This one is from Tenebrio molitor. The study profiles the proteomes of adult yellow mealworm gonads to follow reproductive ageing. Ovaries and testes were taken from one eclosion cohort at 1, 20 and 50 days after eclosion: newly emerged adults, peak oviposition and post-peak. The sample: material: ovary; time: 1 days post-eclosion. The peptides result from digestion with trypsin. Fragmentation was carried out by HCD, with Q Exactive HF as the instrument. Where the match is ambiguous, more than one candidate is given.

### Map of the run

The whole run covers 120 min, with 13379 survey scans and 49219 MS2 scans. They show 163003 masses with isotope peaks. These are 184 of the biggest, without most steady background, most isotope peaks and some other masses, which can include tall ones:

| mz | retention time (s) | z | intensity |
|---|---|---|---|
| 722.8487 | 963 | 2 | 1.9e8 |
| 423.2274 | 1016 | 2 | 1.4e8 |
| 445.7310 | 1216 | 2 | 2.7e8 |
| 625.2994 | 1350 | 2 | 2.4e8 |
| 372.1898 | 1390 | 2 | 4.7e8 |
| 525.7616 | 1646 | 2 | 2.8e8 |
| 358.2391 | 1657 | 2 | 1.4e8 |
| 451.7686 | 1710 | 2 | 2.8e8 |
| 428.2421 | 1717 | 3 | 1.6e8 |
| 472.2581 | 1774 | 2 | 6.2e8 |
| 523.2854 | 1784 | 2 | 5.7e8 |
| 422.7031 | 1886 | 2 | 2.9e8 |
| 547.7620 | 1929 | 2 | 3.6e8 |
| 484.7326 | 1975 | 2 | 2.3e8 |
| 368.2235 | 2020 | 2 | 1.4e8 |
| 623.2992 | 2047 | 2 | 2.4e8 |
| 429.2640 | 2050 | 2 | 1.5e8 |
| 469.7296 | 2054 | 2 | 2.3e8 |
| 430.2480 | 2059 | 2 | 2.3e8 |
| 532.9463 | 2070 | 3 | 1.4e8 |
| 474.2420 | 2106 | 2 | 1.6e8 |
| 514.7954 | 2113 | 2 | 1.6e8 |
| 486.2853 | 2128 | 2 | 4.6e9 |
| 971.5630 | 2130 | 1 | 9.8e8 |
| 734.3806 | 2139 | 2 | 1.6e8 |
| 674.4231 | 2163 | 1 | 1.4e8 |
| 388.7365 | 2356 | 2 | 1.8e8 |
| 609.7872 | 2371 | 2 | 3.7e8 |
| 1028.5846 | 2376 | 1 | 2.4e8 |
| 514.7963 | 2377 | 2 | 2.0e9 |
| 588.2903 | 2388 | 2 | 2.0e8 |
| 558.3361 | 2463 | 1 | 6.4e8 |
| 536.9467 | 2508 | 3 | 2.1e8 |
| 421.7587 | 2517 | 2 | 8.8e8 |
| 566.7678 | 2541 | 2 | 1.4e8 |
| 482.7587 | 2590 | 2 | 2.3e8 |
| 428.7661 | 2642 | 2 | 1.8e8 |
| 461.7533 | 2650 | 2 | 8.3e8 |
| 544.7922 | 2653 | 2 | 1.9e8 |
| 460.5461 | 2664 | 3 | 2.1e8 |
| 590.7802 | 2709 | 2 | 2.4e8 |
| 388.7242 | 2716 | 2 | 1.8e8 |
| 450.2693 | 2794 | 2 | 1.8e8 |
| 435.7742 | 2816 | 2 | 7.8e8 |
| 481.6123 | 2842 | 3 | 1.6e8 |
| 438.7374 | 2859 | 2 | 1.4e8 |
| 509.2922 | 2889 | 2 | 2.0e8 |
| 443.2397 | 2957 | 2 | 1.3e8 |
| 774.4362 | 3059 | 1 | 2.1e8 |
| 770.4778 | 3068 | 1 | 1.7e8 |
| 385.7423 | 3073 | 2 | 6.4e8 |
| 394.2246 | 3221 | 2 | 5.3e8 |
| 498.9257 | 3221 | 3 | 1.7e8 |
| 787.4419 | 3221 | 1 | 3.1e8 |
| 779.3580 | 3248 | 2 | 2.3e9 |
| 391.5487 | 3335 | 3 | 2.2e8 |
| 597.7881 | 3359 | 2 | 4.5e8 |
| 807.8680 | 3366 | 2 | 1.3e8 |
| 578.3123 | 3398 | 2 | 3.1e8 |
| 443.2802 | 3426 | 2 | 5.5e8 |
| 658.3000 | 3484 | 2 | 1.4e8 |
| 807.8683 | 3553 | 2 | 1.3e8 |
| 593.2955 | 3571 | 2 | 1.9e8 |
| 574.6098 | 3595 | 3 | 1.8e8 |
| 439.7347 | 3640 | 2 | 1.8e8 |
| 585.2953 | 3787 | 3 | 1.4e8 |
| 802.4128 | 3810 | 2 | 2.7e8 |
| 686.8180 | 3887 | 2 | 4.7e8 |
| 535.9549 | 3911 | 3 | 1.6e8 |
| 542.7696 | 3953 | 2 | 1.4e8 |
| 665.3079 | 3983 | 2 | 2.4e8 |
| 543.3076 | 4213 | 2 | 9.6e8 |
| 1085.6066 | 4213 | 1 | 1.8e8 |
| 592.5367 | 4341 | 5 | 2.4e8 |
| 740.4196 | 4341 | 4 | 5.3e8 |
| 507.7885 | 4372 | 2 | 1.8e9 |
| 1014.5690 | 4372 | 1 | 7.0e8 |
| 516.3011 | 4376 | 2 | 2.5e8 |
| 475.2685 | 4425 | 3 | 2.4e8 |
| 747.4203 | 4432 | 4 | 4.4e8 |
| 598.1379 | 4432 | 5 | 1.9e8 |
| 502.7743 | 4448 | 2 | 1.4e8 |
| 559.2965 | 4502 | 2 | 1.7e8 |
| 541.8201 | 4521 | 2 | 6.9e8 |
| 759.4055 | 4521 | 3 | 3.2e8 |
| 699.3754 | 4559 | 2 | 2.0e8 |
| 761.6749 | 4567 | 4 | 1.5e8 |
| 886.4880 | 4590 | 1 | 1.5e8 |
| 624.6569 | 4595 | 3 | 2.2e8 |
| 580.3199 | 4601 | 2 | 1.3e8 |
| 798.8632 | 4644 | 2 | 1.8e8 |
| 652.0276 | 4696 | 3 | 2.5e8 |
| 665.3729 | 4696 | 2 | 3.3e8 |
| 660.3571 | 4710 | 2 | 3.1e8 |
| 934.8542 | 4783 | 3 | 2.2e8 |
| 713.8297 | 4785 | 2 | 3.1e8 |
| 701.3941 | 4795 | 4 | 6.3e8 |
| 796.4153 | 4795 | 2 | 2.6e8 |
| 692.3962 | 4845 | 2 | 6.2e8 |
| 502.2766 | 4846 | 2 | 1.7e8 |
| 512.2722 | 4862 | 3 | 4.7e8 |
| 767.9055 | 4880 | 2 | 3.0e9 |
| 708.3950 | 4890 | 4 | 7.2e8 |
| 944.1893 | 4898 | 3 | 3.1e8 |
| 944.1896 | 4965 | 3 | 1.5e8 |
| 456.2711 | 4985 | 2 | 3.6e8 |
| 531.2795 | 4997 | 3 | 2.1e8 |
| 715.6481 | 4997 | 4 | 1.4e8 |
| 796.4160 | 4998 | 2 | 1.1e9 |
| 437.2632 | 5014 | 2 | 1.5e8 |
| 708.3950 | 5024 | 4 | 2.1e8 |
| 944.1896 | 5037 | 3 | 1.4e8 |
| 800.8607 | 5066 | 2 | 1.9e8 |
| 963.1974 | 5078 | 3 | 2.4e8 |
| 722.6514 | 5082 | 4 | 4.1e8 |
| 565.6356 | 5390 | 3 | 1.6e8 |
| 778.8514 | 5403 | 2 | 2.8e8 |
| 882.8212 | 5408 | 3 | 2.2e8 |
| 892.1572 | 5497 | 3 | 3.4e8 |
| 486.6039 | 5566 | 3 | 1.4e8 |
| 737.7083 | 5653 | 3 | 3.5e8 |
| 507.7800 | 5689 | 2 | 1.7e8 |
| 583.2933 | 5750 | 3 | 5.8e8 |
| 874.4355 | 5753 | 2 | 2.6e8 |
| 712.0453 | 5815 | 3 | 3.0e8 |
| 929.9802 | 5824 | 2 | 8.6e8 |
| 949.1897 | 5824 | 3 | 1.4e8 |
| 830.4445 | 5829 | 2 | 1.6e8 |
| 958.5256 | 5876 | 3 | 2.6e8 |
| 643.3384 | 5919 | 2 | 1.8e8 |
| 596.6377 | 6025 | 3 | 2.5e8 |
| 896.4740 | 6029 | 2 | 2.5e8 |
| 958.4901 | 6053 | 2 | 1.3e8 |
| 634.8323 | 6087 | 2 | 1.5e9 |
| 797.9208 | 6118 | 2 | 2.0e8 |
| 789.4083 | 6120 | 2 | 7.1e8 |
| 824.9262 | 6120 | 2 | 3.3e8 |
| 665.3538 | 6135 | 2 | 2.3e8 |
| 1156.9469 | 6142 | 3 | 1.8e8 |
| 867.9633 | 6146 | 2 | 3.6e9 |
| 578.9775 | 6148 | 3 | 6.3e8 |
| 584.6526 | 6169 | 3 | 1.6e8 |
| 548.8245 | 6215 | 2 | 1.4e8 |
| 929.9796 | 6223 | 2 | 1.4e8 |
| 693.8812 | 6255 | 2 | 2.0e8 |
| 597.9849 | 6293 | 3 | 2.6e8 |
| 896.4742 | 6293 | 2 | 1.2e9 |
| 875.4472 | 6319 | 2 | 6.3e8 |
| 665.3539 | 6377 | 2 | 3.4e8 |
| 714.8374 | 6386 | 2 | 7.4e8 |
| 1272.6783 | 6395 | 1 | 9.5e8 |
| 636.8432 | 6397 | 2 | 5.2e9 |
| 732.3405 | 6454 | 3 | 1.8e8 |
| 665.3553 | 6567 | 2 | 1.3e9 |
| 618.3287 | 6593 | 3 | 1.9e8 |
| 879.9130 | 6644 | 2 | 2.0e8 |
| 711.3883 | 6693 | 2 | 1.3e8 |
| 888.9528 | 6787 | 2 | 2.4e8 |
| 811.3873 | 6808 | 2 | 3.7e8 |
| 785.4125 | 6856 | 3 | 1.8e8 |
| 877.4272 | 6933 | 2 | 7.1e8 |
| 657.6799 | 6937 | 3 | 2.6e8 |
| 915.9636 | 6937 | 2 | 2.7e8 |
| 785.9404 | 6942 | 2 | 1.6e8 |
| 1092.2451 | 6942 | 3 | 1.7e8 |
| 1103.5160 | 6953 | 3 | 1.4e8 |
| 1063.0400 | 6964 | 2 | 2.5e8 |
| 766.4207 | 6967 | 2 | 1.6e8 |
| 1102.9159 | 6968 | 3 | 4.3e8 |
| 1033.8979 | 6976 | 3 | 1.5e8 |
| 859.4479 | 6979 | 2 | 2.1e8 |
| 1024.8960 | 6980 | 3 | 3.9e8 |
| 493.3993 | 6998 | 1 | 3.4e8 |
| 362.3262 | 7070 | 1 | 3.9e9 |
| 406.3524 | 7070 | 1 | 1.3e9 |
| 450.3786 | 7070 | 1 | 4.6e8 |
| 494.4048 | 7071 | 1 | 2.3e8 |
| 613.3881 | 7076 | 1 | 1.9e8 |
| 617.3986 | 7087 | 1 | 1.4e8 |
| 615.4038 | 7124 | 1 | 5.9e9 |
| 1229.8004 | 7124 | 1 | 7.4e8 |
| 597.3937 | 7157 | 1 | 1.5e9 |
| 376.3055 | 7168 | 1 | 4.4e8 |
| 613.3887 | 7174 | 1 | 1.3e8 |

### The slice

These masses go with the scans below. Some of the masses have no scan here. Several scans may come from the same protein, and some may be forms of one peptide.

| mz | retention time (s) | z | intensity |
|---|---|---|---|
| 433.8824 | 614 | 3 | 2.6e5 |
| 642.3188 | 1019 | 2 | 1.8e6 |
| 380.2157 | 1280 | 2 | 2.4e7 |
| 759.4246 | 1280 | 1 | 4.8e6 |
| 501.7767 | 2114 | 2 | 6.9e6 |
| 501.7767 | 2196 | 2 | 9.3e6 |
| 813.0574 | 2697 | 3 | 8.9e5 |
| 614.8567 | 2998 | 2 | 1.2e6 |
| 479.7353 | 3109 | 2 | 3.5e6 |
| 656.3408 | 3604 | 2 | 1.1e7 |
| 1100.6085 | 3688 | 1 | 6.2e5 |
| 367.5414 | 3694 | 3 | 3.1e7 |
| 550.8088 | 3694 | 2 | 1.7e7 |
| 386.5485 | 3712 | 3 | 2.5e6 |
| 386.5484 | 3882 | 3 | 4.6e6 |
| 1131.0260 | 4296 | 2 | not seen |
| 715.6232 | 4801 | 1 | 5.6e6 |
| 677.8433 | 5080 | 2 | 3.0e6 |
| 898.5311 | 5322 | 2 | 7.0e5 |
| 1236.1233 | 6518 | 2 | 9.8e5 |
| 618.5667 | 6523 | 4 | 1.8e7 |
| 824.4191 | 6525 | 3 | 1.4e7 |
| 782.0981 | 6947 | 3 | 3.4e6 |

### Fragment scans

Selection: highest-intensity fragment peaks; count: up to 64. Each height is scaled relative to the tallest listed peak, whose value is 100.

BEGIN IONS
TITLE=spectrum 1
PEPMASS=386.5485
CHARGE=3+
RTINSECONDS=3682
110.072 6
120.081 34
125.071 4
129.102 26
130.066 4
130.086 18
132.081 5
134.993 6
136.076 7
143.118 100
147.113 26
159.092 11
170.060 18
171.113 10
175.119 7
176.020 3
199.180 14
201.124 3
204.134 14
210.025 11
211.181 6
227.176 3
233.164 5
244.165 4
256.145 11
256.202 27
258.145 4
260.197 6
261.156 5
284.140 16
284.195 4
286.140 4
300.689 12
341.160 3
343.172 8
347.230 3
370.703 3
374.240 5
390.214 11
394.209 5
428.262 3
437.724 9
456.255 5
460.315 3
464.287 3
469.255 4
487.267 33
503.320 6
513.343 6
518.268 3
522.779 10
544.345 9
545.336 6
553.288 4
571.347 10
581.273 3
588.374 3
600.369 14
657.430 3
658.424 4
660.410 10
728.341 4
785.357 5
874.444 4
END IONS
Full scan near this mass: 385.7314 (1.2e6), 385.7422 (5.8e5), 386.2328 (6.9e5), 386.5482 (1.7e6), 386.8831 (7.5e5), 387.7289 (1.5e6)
Assignment: LGLSH[Carbamidomethyl]EFGLK (weak); or LGLSHE[Carbamidomethyl]FGLK (very weak)
Protein: Apolipophorin (GEV33_014302, A0A8J6LD42), if the peptide is right
Annotated peaks (first sequence): 147.113 y1; 260.197 y2; 464.287 y4; 394.209 y6²⁺; 874.444 y7; 437.724 y7²⁺; 522.779 y9²⁺; 171.113 b2; 284.195 b3; 129.102 y1-H2O; 130.086 y1-NH3; 143.118 a2; 256.202 a3; 201.124 internal LS; 258.145 internal GLS; 110.072 Imm-H; 120.081 Imm-F

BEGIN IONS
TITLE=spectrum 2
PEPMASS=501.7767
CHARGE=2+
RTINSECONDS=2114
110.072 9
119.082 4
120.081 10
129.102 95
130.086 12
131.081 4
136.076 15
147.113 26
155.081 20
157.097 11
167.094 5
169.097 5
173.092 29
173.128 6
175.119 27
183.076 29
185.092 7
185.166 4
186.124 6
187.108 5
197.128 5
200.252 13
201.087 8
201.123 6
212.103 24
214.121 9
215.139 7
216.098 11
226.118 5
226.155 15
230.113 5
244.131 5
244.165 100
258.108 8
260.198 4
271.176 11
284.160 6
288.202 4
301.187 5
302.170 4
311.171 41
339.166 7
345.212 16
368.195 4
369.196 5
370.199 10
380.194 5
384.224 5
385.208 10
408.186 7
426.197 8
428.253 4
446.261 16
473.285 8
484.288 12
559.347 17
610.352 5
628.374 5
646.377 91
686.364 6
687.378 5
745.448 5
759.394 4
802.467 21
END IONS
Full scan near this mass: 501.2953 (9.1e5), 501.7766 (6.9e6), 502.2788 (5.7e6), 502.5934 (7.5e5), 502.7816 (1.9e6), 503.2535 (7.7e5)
Assignment: EAGVSLTTPK (very strong)
Protein: Apolipophorin (GEV33_014302, A0A8J6LD42)
Annotated peaks: 147.113 y1; 244.165 y2; 345.212 y3; 446.261 y4; 559.347 y5; 646.377 y6; 745.448 y7; 802.467 y8; 201.087 b2; 258.108 b3; 759.394 b8; 129.102 y1-H2O; 130.086 y1-NH3; 226.155 y2-H2O; 428.253 y4-H2O; 183.076 b2-H2O; 339.166 b4-H2O; 426.197 b5-H2O; 173.092 a2; 230.113 a3; 157.097 internal GV; 169.097 internal VS-H2O; 173.128 internal SL-CO; 187.108 internal VS; 197.128 internal LT-H2O; 201.123 internal SL; 215.139 internal LT; 226.118 internal GVS-H2O; 244.131 internal GVS; 284.160 internal SLT-H2O; 302.170 internal SLT

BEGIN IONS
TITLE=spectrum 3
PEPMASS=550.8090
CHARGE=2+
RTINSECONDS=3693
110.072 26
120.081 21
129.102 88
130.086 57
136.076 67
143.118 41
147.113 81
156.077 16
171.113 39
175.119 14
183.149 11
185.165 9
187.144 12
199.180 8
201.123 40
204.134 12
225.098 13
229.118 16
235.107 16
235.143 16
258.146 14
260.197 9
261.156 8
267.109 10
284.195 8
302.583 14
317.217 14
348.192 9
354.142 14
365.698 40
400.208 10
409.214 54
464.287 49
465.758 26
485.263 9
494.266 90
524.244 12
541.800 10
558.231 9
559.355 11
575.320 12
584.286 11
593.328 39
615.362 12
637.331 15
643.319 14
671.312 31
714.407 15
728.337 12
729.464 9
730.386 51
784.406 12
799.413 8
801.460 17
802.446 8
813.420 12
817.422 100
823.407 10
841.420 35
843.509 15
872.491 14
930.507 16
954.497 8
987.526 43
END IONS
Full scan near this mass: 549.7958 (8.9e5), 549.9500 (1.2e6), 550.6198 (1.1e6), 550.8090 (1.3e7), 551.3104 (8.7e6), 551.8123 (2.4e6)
Assignment: LGLSHEFGLK (very strong)
Protein: Apolipophorin (GEV33_014302, A0A8J6LD42)
Annotated peaks: 147.113 y1; 260.197 y2; 317.217 y3; 464.287 y4; 593.328 y5; 730.386 y6; 365.698 y6²⁺; 817.422 y7; 409.214 y7²⁺; 930.507 y8; 465.758 y8²⁺; 987.526 y9; 494.266 y9²⁺; 171.113 b2; 284.195 b3; 637.331 b6; 784.406 b7; 841.420 b8; 954.497 b9; 129.102 y1-H2O; 130.086 y1-NH3; 575.320 y5-H2O; 799.413 y7-H2O; 400.208 y7-H2O²⁺; 485.263 y9-H2O²⁺; 823.407 b8-H2O; 143.118 a2; 813.420 a8; 541.800 prec-H2O²⁺; 201.123 internal LS; 225.098 internal SH; 258.146 internal GLS; 267.109 internal HE; 354.142 internal SHE; 110.072 Imm-H; 120.081 Imm-F

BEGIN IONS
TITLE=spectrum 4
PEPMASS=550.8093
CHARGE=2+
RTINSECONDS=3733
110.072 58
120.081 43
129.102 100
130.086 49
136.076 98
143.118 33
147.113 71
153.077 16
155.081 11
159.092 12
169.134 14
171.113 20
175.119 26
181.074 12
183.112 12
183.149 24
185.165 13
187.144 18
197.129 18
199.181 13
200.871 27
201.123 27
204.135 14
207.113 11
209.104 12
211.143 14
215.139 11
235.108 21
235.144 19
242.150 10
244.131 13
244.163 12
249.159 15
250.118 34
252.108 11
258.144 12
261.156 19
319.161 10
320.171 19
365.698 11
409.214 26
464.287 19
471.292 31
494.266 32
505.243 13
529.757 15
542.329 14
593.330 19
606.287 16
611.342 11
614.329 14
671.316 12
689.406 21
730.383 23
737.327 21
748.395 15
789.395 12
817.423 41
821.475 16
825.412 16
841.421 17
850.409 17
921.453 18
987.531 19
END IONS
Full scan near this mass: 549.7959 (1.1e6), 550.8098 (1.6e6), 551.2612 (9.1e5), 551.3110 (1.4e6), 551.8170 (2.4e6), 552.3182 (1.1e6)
The same precursor as scan 3. Recurring here: scan 3's y4, y5, y6, y6²⁺, y7, y7²⁺, y9 and y9²⁺.
Assignment: LGLSHEFGLK (very strong)
Protein: Apolipophorin (GEV33_014302, A0A8J6LD42)
Annotated peaks: 147.113 y1; 464.287 y4; 593.330 y5; 730.383 y6; 365.698 y6²⁺; 817.423 y7; 409.214 y7²⁺; 987.531 y9; 494.266 y9²⁺; 171.113 b2; 841.421 b8; 129.102 y1-H2O; 130.086 y1-NH3; 143.118 a2; 258.144 internal GLS; 110.072 Imm-H; 120.081 Imm-F

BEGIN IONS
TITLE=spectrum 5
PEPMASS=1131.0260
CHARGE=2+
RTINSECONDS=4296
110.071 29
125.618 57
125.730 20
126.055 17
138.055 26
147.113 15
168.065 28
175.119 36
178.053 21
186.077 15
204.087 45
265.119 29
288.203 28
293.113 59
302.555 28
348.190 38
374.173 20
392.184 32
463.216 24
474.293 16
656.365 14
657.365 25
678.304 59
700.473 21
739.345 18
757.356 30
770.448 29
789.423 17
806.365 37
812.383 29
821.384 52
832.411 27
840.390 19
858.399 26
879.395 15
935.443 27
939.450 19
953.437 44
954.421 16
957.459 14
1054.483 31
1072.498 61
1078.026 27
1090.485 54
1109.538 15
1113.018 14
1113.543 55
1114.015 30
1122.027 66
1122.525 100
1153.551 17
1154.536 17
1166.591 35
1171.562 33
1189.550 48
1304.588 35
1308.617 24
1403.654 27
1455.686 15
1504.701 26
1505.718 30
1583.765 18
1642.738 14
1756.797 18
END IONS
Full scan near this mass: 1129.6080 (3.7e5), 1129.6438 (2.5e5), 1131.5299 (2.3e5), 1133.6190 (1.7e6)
Assignment: EYVLDHTVDVHFQSQDNSK (very strong)
Protein: Apolipophorin (GEV33_014302, A0A8J6LD42)
Annotated peaks: 147.113 y1; 348.190 y3; 463.216 y4; 678.304 y6; 806.365 y7; 953.437 y8; 1090.485 y9; 1189.550 y10; 1304.588 y11; 1403.654 y12; 1504.701 y13; 821.384 y14²⁺; 1756.797 y15; 935.443 y16²⁺; 293.113 b2; 392.184 b3; 757.356 b6; 858.399 b7; 957.459 b8; 1072.498 b9; 1171.562 b10; 1308.617 b11; 1455.686 b12; 1583.765 b13; 812.383 y14-H2O²⁺; 374.173 b3-H2O; 739.345 b6-H2O; 840.390 b7-H2O; 939.450 b8-H2O; 1054.483 b9-H2O; 1153.551 b10-H2O; 265.119 a2; 1122.027 prec-H2O²⁺; 1122.525 prec-NH3²⁺; 110.071 Imm-H

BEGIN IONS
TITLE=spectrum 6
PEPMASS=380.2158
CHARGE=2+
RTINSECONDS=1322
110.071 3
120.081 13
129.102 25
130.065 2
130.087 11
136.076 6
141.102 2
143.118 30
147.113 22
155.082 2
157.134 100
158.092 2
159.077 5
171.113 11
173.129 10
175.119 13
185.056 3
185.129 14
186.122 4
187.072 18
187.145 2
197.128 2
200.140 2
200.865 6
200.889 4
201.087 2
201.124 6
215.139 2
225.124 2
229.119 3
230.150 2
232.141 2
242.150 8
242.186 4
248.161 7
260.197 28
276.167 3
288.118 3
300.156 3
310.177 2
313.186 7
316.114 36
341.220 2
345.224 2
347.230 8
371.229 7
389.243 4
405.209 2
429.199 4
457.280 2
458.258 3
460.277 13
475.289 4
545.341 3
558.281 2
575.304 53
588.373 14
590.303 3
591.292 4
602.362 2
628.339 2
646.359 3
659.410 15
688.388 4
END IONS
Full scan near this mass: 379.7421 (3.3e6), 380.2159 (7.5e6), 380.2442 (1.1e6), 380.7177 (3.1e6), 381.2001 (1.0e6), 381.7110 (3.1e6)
Assignment: AIDAELK (strong)
Protein: Apolipophorin (GEV33_014302, A0A8J6LD42)
Annotated peaks: 147.113 y1; 260.197 y2; 389.243 y3; 460.277 y4; 575.304 y5; 688.388 y6; 185.129 b2; 300.156 b3; 129.102 y1-H2O; 130.087 y1-NH3; 242.186 y2-H2O; 371.229 y3-H2O; 558.281 y5-NH3; 157.134 a2; 159.077 internal DA-CO; 187.072 internal DA; 201.087 internal AE; 201.124 internal ID-CO; 229.119 internal ID; 316.114 internal DAE; 429.199 internal IDAE

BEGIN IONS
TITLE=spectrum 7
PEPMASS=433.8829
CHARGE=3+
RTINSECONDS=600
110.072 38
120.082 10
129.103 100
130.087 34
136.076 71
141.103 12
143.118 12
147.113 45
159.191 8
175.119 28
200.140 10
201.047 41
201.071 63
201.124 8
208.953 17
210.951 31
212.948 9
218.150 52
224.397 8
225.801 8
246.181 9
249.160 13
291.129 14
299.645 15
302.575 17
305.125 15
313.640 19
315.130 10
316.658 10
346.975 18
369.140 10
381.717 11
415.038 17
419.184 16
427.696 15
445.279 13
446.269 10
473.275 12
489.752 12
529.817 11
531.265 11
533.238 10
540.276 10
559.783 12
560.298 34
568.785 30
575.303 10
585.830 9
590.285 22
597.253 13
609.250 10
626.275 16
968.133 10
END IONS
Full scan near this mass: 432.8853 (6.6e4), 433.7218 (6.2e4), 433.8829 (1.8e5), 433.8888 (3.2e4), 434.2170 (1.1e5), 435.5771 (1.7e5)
Assignment: KEC[Carbamidomethyl]AHVEIDAK (strong)
Protein: Apolipophorin (GEV33_014302, A0A8J6LD42)
Annotated peaks: 147.113 y1; 218.150 y2; 575.303 y5; 626.275 b5; 313.640 b5²⁺; 427.696 b7²⁺; 129.103 y1-H2O; 130.087 y1-NH3; 200.140 y2-H2O; 201.124 y2-NH3; 609.250 b5-NH3; 305.125 b5-NH3²⁺; 419.184 b7-NH3²⁺; 533.238 b9-NH3²⁺; 110.072 Imm-H

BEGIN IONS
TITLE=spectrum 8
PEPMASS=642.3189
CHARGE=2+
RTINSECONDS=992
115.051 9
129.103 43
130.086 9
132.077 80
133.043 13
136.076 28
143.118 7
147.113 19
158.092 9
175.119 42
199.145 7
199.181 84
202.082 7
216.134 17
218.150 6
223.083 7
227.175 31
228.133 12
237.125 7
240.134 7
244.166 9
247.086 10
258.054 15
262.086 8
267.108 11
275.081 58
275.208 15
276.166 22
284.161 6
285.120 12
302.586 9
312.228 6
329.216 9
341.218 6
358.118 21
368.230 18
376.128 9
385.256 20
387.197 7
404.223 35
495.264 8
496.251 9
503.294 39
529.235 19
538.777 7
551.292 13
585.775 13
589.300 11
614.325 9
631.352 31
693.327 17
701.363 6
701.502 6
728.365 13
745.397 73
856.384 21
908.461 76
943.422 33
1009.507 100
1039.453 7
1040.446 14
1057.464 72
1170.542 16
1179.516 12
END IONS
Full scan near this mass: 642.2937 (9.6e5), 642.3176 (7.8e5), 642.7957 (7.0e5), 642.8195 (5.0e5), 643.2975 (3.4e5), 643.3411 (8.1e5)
Assignment: ILNSYC[Carbamidomethyl]EEKK (very strong)
Protein: Apolipophorin (GEV33_014302, A0A8J6LD42)
Annotated peaks: 147.113 y1; 275.208 y2; 693.327 y5; 856.384 y6; 943.422 y7; 1057.464 y8; 529.235 y8²⁺; 1170.542 y9; 585.775 y9²⁺; 227.175 b2; 341.218 b3; 129.103 y1-H2O; 130.086 y1-NH3; 1039.453 y8-H2O; 1040.446 y8-NH3; 199.181 a2; 133.043 Imm-C(cam); 136.076 Imm-Y
Probable co-eluting peptide: NC[Carbamidomethyl]TYNQVQTR [z=2] - 175.119 y1; 275.081 b2; 276.166 y2; 376.128 b3; 404.223 y3; 503.294 y4; 631.352 y5; 745.397 y6; 908.461 y7; 1009.507 y8

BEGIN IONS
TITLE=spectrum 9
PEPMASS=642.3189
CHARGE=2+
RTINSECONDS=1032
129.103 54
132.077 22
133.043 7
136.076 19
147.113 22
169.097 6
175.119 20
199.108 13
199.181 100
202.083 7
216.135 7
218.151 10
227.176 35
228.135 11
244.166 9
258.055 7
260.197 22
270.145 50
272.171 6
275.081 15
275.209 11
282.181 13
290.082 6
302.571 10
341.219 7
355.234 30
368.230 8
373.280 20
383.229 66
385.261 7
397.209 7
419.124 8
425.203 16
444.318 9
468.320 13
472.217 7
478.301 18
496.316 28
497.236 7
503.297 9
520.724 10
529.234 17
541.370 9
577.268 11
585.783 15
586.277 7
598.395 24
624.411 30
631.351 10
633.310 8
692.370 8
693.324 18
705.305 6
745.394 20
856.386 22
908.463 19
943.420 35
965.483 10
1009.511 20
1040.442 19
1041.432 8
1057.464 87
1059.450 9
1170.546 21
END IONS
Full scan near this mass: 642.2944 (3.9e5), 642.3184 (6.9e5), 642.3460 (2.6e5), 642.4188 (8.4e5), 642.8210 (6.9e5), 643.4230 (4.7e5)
The same precursor as scan 8. Recurring here: that scan's y2, y5, y6, y7, y8, y8²⁺, y9 and y9²⁺.
Assignment: ILNSYC[Carbamidomethyl]EEKK (very strong)
Protein: Apolipophorin (GEV33_014302, A0A8J6LD42)
Annotated peaks: 147.113 y1; 275.209 y2; 693.324 y5; 856.386 y6; 943.420 y7; 472.217 y7²⁺; 1057.464 y8; 529.234 y8²⁺; 1170.546 y9; 585.783 y9²⁺; 227.176 b2; 341.219 b3; 129.103 y1-H2O; 1040.442 y8-NH3; 520.724 y8-NH3²⁺; 577.268 y9-NH3²⁺; 199.181 a2; 633.310 prec-H2O²⁺; 419.124 internal C[Carbamidomethyl]EE; 133.043 Imm-C(cam); 136.076 Imm-Y

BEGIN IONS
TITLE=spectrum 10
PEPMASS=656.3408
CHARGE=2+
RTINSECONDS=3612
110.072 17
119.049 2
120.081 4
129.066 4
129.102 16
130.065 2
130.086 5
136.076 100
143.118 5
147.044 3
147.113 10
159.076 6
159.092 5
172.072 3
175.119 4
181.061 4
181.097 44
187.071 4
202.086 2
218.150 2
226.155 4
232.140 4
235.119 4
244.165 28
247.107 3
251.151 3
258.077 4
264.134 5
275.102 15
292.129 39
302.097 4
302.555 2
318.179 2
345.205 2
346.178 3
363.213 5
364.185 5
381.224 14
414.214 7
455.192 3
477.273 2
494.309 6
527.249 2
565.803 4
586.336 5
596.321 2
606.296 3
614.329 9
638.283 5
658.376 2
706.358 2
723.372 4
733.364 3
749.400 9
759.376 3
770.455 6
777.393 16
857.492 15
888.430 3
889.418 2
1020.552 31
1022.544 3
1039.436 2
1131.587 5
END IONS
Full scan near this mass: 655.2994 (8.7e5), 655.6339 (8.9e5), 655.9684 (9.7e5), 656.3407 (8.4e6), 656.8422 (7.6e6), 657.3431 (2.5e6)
Assignment: YQYSLYLHPK (very strong)
Protein: Apolipophorin (GEV33_014302, A0A8J6LD42)
Annotated peaks: 147.113 y1; 244.165 y2; 381.224 y3; 494.309 y4; 770.455 y6; 857.492 y7; 1020.552 y8; 292.129 b2; 455.192 b3; 129.102 y1-H2O; 130.086 y1-NH3; 226.155 y2-H2O; 363.213 y3-H2O; 1131.587 y9-NH3; 565.803 y9-H2O²⁺; 275.102 b2-NH3; 638.283 b5-NH3; 264.134 a2; 235.119 internal HP; 251.151 internal LH; 346.178 internal YSL-H2O; 364.185 internal YSL; 414.214 internal YLH; 477.273 internal SLYL; 527.249 internal YSLY; 110.072 Imm-H; 136.076 Imm-Y

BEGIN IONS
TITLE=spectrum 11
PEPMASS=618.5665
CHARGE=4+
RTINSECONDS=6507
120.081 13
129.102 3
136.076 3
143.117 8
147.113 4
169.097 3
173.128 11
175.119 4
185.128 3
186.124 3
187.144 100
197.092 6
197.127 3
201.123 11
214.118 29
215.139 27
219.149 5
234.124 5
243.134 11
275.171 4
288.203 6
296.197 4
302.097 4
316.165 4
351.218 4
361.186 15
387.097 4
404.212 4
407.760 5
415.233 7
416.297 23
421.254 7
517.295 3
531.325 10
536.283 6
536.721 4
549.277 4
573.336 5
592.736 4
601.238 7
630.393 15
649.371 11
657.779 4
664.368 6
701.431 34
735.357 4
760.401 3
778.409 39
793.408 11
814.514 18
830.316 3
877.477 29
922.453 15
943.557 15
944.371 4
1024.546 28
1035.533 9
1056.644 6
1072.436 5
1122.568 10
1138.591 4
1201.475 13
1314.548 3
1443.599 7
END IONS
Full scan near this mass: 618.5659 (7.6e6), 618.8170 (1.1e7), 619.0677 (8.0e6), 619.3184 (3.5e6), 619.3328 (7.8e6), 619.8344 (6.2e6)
Assignment: TLADDIDHYNQELEIAVDLRK (strong)
Protein: Apolipophorin (GEV33_014302, A0A8J6LD42)
Annotated peaks: 147.113 y1; 416.297 y3; 531.325 y4; 630.393 y5; 701.431 y6; 351.218 y6²⁺; 814.514 y7; 407.760 y7²⁺; 943.557 y8; 1056.644 y9; 215.139 b2; 129.102 y1-H2O; 197.127 b2-H2O; 187.144 a2; 302.097 internal ADD; 136.076 Imm-Y

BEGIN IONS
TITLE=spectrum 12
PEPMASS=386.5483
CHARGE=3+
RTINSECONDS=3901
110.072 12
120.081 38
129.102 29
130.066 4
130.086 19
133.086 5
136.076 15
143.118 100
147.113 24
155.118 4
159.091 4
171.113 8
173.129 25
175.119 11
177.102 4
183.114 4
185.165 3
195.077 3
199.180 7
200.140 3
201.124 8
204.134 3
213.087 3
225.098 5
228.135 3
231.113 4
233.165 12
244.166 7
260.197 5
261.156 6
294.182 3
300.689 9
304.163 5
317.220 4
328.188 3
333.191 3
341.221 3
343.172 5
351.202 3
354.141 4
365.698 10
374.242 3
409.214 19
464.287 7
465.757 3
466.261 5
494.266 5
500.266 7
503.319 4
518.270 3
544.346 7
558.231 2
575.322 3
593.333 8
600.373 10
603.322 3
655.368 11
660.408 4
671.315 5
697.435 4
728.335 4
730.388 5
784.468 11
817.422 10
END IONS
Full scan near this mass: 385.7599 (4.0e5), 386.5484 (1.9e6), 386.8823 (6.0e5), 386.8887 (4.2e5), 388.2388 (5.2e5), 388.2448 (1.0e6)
Against scan 4, this peptide measures about 57.02 Da heavier. The peaks in common include that scan's y1, y4, y5, y6, y6²⁺, y7, y7²⁺ and y9²⁺. Shifted by that mass: scan 4's b2 to 228.135.
Assignment: [Carbamidomethyl]-LGLSHEFGLK (strong)
Protein: Apolipophorin (GEV33_014302, A0A8J6LD42)
Annotated peaks: 147.113 y1; 260.197 y2; 317.220 y3; 464.287 y4; 593.333 y5; 730.388 y6; 365.698 y6²⁺; 817.422 y7; 409.214 y7²⁺; 465.757 y8²⁺; 494.266 y9²⁺; 171.113 b1; 228.135 b2; 341.221 b3; 129.102 y1-H2O; 130.086 y1-NH3; 575.322 y5-H2O; 143.118 a1; 200.140 a2; 173.129 internal LS-CO; 183.114 internal LS-H2O; 201.124 internal LS; 225.098 internal SH; 354.141 internal SHE; 110.072 Imm-H; 120.081 Imm-F

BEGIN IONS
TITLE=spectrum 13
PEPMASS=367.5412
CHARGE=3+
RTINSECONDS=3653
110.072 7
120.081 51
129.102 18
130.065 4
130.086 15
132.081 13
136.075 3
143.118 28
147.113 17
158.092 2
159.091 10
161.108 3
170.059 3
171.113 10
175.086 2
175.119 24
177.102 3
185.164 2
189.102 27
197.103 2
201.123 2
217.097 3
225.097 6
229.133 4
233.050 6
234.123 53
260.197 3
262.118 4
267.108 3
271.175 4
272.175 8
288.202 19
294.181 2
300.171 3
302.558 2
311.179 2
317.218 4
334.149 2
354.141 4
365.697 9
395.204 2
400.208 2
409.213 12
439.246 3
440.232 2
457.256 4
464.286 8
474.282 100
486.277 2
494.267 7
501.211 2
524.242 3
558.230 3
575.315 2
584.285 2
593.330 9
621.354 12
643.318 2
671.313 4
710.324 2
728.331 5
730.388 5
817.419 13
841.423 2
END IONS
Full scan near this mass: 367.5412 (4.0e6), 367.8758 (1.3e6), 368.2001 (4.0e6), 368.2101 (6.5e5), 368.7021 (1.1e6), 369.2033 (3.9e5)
Same neutral mass as scan 3, at another charge. Recurring here: that scan's y3, y4, y5, y6, y6²⁺, y7, y7²⁺ and y9²⁺.
Assignment: LGLSHEFGLK (very strong)
Protein: Apolipophorin (GEV33_014302, A0A8J6LD42)
Annotated peaks: 147.113 y1; 260.197 y2; 317.218 y3; 464.286 y4; 593.330 y5; 730.388 y6; 365.697 y6²⁺; 817.419 y7; 409.213 y7²⁺; 494.267 y9²⁺; 171.113 b2; 841.423 b8; 129.102 y1-H2O; 130.086 y1-NH3; 575.315 y5-H2O; 400.208 y7-H2O²⁺; 143.118 a2; 354.141 internal SHE; 395.204 internal GLSH; 501.211 internal SHEF; 110.072 Imm-H; 120.081 Imm-F

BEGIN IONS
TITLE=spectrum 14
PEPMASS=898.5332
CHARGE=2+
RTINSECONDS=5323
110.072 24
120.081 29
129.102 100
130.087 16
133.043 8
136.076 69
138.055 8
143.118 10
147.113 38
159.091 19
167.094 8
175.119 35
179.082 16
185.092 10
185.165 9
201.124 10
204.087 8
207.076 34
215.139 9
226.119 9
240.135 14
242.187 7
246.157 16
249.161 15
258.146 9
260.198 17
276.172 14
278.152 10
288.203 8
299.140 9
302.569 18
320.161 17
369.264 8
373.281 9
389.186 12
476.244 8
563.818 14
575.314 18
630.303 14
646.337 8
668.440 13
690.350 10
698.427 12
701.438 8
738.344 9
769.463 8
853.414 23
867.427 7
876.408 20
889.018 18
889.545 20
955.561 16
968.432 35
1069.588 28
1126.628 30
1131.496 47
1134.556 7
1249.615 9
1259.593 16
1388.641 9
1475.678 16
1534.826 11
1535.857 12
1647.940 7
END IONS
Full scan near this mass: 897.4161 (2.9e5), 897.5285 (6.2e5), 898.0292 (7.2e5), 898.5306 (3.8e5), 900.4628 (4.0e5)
Assignment: RIVSLEASVNGPPTLLK as its M+2 isotope (very strong)
Protein: Apolipophorin (GEV33_014302, A0A8J6LD42)
Annotated peaks: 147.113 y1; 260.198 y2; 373.281 y3; 668.440 y6; 369.264 b3; 698.427 b6; 769.463 b7; 955.561 b9; 1069.588 b10; 1126.628 b11; 563.818 b11²⁺; 1647.940 b16; 129.102 y1-H2O; 130.087 y1-NH3; 242.187 y2-H2O; 889.018 prec-NH3²⁺; 240.135 internal ASV-H2O; 258.146 internal ASV

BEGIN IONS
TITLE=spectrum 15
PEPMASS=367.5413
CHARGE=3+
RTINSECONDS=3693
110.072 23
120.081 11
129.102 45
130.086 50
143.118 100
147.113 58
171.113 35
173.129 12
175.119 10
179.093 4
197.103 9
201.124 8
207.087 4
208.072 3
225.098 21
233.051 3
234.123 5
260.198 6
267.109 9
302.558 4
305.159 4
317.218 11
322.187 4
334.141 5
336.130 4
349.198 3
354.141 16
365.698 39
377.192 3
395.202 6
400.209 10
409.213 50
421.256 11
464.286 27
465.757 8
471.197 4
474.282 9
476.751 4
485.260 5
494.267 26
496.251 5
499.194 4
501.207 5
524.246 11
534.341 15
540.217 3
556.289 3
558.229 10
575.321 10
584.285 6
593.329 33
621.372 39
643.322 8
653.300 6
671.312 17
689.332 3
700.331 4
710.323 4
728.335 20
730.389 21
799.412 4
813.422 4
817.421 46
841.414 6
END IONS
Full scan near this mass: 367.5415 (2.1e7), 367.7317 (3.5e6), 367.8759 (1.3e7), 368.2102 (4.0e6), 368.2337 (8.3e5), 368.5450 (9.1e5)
Same precursor as scan 13. The peaks in common include scan 13's y3, y4, y5, y6, y6²⁺, y7, y7²⁺ and y9²⁺.
Assignment: LGLSHEFGLK (very strong)
Protein: Apolipophorin (GEV33_014302, A0A8J6LD42)
Annotated peaks: 147.113 y1; 260.198 y2; 317.218 y3; 464.286 y4; 593.329 y5; 730.389 y6; 365.698 y6²⁺; 817.421 y7; 409.213 y7²⁺; 465.757 y8²⁺; 494.267 y9²⁺; 171.113 b2; 841.414 b8; 129.102 y1-H2O; 130.086 y1-NH3; 575.321 y5-H2O; 799.412 y7-H2O; 400.209 y7-H2O²⁺; 485.260 y9-H2O²⁺; 143.118 a2; 813.422 a8; 173.129 internal LS-CO; 197.103 internal SH-CO; 201.124 internal LS; 207.087 internal SH-H2O; 225.098 internal SH; 267.109 internal HE; 334.141 internal EFG; 336.130 internal SHE-H2O; 354.141 internal SHE; 395.202 internal GLSH; 471.197 internal HEFG; 501.207 internal SHEF; 110.072 Imm-H; 120.081 Imm-F

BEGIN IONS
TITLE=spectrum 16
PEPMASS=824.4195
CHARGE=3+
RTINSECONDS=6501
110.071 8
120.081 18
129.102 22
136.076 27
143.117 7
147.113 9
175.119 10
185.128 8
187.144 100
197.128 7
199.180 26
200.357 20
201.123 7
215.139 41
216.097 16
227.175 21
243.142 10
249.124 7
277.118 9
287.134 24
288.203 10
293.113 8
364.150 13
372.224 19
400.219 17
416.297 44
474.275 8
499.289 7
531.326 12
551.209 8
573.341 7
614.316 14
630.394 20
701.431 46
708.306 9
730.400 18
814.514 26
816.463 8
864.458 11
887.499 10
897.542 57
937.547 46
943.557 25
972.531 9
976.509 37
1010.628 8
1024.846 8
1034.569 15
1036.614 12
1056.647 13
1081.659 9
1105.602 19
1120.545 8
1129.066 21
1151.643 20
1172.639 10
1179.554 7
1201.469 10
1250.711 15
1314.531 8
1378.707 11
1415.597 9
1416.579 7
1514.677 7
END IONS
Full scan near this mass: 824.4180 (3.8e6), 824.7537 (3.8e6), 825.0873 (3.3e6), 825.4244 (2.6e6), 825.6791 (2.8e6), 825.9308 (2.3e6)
The same neutral mass as scan 11, at another charge and at about the same time. Shared peaks include that scan's y1, y3, y4, y5, y6, y7, y8 and y9.
Assignment: TLADDIDHYNQELEIAVDLRK (very strong)
Protein: Apolipophorin (GEV33_014302, A0A8J6LD42)
Annotated peaks: 147.113 y1; 416.297 y3; 531.326 y4; 630.394 y5; 701.431 y6; 814.514 y7; 943.557 y8; 1056.647 y9; 864.458 y14²⁺; 1129.066 y19²⁺; 215.139 b2; 1415.597 b12; 708.306 b12²⁺; 129.102 y1-H2O; 1120.545 y19-NH3²⁺; 197.128 b2-H2O; 187.144 a2; 110.071 Imm-H; 136.076 Imm-Y

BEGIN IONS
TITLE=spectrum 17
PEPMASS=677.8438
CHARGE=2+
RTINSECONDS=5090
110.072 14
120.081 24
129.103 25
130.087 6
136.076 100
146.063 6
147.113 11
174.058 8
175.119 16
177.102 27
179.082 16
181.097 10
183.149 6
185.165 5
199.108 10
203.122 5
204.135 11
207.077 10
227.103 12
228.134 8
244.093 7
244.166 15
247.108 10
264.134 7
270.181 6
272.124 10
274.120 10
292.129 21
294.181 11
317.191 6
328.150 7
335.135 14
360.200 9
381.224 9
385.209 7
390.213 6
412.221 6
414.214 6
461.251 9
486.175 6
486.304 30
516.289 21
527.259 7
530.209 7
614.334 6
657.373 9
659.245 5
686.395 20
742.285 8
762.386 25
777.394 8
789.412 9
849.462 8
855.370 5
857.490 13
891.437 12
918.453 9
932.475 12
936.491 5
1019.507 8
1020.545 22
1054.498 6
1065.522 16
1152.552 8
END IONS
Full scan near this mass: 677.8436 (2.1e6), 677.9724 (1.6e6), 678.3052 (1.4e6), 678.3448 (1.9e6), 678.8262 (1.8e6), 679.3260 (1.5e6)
Compared with scan 10, this peptide measures about 43.01 Da heavier. The peaks in common include that scan's y1, y2, y3, y7 and y8. Shifted by that mass: scan 10's b2 to 335.135.
Assignment: [Carbamyl]-YQYSLYLHPK (strong)
Protein: Apolipophorin (GEV33_014302, A0A8J6LD42)
Annotated peaks: 147.113 y1; 244.166 y2; 381.224 y3; 657.373 y5; 857.490 y7; 1020.545 y8; 207.077 b1; 335.135 b2; 129.103 y1-H2O; 130.087 y1-NH3; 179.082 a1; 414.214 internal YLH; 110.072 Imm-H; 136.076 Imm-Y

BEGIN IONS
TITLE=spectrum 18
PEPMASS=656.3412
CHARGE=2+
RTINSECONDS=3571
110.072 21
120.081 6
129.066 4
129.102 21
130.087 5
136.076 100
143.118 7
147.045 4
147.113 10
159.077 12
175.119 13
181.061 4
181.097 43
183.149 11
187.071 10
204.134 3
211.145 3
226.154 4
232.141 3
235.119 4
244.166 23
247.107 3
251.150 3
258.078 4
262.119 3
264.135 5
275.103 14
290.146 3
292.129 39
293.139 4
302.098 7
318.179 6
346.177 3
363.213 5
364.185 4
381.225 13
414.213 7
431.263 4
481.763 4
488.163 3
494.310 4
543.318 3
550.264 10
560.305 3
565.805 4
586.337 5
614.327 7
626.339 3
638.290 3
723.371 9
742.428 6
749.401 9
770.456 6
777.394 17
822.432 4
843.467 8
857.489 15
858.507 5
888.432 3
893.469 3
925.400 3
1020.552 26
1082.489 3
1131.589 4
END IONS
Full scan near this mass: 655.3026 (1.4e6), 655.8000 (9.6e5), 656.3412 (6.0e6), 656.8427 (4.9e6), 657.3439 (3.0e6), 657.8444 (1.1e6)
The same precursor as scan 10. Shared peaks include that scan's b2, y1, y2, y3, y4, y6, y7 and y8.
Assignment: YQYSLYLHPK (very strong)
Protein: Apolipophorin (GEV33_014302, A0A8J6LD42)
Annotated peaks: 147.113 y1; 244.166 y2; 381.225 y3; 494.310 y4; 770.456 y6; 857.489 y7; 1020.552 y8; 292.129 b2; 129.102 y1-H2O; 130.087 y1-NH3; 226.154 y2-H2O; 363.213 y3-H2O; 1131.589 y9-NH3; 565.805 y9-H2O²⁺; 275.103 b2-NH3; 264.135 a2; 235.119 internal HP; 251.150 internal LH; 346.177 internal YSL-H2O; 364.185 internal YSL; 414.213 internal YLH; 110.072 Imm-H; 136.076 Imm-Y

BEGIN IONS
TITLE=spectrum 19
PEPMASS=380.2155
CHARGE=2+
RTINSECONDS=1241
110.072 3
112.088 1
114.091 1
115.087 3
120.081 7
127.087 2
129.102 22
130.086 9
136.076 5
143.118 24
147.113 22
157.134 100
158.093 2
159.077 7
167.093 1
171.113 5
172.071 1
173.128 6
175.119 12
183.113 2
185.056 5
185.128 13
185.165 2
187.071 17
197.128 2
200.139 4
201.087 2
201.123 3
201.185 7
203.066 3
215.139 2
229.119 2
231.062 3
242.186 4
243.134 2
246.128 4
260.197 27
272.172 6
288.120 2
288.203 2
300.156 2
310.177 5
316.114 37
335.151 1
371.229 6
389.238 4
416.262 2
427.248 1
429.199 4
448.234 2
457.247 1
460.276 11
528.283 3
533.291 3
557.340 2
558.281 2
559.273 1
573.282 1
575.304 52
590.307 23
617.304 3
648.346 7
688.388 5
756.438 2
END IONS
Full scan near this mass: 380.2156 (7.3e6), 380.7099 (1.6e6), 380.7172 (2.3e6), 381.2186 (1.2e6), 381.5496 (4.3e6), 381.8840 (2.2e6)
Same precursor as scan 6. Recurring here: that scan's b2, b3, y1, y2, y3, y4, y5 and y6.
Assignment: AIDAELK (strong)
Protein: Apolipophorin (GEV33_014302, A0A8J6LD42)
Annotated peaks: 147.113 y1; 260.197 y2; 389.238 y3; 460.276 y4; 575.304 y5; 688.388 y6; 185.128 b2; 300.156 b3; 129.102 y1-H2O; 130.086 y1-NH3; 242.186 y2-H2O; 371.229 y3-H2O; 558.281 y5-NH3; 157.134 a2; 159.077 internal DA-CO; 187.071 internal DA; 201.087 internal AE; 201.123 internal ID-CO; 215.139 internal EL-CO; 229.119 internal ID; 243.134 internal EL; 316.114 internal DAE; 429.199 internal IDAE

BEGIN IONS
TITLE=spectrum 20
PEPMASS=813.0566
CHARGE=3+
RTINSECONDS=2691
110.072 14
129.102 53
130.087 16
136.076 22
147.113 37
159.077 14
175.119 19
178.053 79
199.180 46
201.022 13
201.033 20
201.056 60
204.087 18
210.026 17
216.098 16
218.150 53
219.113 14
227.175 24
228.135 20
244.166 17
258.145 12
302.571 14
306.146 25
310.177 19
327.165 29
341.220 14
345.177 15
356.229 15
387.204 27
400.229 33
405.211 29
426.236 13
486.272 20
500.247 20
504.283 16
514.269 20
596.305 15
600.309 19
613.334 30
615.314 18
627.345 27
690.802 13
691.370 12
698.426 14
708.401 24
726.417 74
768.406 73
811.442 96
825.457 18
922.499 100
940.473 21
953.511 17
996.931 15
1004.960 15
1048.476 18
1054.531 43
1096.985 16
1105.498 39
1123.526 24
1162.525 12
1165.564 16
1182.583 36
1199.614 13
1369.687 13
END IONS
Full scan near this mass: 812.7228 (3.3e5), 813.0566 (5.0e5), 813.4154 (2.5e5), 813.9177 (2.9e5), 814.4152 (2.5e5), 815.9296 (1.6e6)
Assignment: ILNSYC[Carbamidomethyl]EEKKEC[Carbamidomethyl]AHVEIDAK as its M+1 isotope (strong)
Protein: Apolipophorin (GEV33_014302, A0A8J6LD42)
Annotated peaks: 147.113 y1; 218.150 y2; 1004.960 y16²⁺; 1048.476 y17²⁺; 1105.498 y18²⁺; 227.175 b2; 341.220 b3; 129.102 y1-H2O; 130.087 y1-NH3; 1096.985 y18-NH3²⁺; 199.180 a2; 110.072 Imm-H; 136.076 Imm-Y

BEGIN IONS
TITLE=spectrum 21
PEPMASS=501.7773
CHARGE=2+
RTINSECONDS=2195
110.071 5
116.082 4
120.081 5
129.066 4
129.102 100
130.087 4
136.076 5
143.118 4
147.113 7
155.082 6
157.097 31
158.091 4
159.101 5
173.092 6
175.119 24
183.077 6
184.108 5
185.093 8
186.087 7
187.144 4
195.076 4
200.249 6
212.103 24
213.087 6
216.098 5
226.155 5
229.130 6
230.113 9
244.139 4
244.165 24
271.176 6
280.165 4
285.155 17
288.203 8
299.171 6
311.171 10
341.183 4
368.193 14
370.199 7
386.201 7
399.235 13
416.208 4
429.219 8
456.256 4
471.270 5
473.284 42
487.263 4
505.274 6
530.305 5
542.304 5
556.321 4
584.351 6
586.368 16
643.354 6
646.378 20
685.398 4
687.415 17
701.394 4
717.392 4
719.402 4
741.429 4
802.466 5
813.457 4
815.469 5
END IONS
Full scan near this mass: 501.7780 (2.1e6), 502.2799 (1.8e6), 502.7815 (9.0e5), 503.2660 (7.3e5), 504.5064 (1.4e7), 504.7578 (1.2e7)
Same precursor as scan 2. Recurring here: scan 2's y1, y2, y6 and y8.
Assignment: EAGVSLTTPK (strong)
Protein: Apolipophorin (GEV33_014302, A0A8J6LD42)
Annotated peaks: 147.113 y1; 244.165 y2; 646.378 y6; 802.466 y8; 129.102 y1-H2O; 130.087 y1-NH3; 226.155 y2-H2O; 271.176 y5-H2O²⁺; 183.077 b2-H2O; 173.092 a2; 230.113 a3

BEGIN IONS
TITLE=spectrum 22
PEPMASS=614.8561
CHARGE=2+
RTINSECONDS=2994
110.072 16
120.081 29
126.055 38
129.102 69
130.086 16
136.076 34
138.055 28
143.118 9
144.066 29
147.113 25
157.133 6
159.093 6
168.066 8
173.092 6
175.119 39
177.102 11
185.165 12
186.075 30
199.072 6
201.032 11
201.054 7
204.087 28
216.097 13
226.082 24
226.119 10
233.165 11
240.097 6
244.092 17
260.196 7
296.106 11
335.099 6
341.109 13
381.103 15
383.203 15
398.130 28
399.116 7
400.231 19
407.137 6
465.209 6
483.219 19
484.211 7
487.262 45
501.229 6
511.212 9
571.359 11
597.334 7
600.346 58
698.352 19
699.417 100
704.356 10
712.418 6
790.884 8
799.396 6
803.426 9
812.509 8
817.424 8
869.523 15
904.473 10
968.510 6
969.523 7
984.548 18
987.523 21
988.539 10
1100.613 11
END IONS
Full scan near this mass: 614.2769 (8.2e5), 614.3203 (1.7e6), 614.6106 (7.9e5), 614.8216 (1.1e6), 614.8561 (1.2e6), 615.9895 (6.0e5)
Against scan 12, this peptide measures about 71.07 Da heavier. Recurring here: scan 12's y1, y2 and y7.
Assignment: KLGLSHEFGLK (strong)
Protein: Apolipophorin (GEV33_014302, A0A8J6LD42)
Annotated peaks: 147.113 y1; 260.196 y2; 817.424 y7; 987.523 y9; 1100.613 y10; 969.523 b9; 129.102 y1-H2O; 130.086 y1-NH3; 799.396 y7-H2O; 110.072 Imm-H; 120.081 Imm-F
Probable co-eluting peptide: ENDGIVLSPQR [z=2] - 175.119 y1; 244.092 b2; 400.231 y3; 487.262 y4; 600.346 y5; 699.417 y6; 869.523 y8; 984.548 y9

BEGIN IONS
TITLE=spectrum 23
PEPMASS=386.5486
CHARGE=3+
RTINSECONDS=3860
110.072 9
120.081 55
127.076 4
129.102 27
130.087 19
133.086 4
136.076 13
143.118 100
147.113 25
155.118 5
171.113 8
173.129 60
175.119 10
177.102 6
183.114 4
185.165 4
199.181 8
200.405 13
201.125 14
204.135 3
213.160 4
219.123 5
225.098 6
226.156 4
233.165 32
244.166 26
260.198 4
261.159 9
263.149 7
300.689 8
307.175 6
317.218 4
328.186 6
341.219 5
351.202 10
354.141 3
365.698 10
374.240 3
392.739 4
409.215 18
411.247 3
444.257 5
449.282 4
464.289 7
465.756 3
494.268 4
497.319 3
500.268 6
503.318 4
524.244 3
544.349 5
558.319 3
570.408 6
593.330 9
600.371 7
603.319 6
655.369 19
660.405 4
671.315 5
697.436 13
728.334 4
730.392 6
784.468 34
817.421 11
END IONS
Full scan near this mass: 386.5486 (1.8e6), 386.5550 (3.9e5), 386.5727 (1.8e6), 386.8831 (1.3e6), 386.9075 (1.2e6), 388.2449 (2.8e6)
The same precursor as scan 12. Shared peaks include that scan's y4, y5, y6, y6²⁺, y7, y7²⁺, y8²⁺ and y9²⁺.
Assignment: [Carbamidomethyl]-LGLSHEFGLK (strong)
Protein: Apolipophorin (GEV33_014302, A0A8J6LD42)
Annotated peaks: 147.113 y1; 260.198 y2; 317.218 y3; 464.289 y4; 593.330 y5; 730.392 y6; 365.698 y6²⁺; 817.421 y7; 409.215 y7²⁺; 465.756 y8²⁺; 494.268 y9²⁺; 171.113 b1; 341.219 b3; 129.102 y1-H2O; 130.087 y1-NH3; 143.118 a1; 173.129 internal LS-CO; 183.114 internal LS-H2O; 201.125 internal LS; 225.098 internal SH; 354.141 internal SHE; 110.072 Imm-H; 120.081 Imm-F

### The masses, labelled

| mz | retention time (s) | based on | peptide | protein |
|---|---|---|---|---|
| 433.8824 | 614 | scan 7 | KEC[Carbamidomethyl]AHVEIDAK | Apolipophorin (A0A8J6LD42) |
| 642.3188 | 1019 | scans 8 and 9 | ILNSYC[Carbamidomethyl]EEKK | Apolipophorin (A0A8J6LD42) |
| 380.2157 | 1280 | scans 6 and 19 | AIDAELK | Apolipophorin (A0A8J6LD42) |
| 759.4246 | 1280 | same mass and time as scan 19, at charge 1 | AIDAELK | Apolipophorin (A0A8J6LD42) |
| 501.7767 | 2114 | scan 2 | EAGVSLTTPK | Apolipophorin (A0A8J6LD42) |
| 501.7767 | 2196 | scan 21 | EAGVSLTTPK | Apolipophorin (A0A8J6LD42) |
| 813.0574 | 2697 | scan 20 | ILNSYC[Carbamidomethyl]EEKKEC[Carbamidomethyl]AHVEIDAK as its M+1 isotope | Apolipophorin (A0A8J6LD42) |
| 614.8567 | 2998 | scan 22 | KLGLSHEFGLK | Apolipophorin (A0A8J6LD42) |
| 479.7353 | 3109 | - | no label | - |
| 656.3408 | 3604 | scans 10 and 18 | YQYSLYLHPK | Apolipophorin (A0A8J6LD42) |
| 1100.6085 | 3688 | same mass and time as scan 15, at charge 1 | LGLSHEFGLK | Apolipophorin (A0A8J6LD42) |
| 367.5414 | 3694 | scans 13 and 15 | LGLSHEFGLK | Apolipophorin (A0A8J6LD42) |
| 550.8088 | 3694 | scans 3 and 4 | LGLSHEFGLK | Apolipophorin (A0A8J6LD42) |
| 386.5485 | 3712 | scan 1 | LGLSH[Carbamidomethyl]EFGLK (only a guess) | Apolipophorin (A0A8J6LD42), if the peptide is right |
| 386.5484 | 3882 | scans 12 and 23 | [Carbamidomethyl]-LGLSHEFGLK | Apolipophorin (A0A8J6LD42) |
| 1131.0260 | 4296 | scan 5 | EYVLDHTVDVHFQSQDNSK | Apolipophorin (A0A8J6LD42) |
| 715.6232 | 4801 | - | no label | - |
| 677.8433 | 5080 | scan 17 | [Carbamyl]-YQYSLYLHPK | Apolipophorin (A0A8J6LD42) |
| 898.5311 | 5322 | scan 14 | RIVSLEASVNGPPTLLK as its M+2 isotope | Apolipophorin (A0A8J6LD42) |
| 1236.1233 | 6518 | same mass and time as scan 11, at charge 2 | TLADDIDHYNQELEIAVDLRK | Apolipophorin (A0A8J6LD42) |
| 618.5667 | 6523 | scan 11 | TLADDIDHYNQELEIAVDLRK | Apolipophorin (A0A8J6LD42) |
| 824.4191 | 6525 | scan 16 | TLADDIDHYNQELEIAVDLRK | Apolipophorin (A0A8J6LD42) |
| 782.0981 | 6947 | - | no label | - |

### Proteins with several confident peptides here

- Scans 2, 3, 4, 5, 6, 7, 8, 9, 10, 11, 12, 13, 14, 15, 16, 17, 18, 19, 20, 21, 22 and 23: 11 peptides of Apolipophorin (GEV33_014302, A0A8J6LD42). These scans cover residues 2026-2032, 2040-2090 and 2097-2152 of its 3355 residues. Scan 1 may belong here too.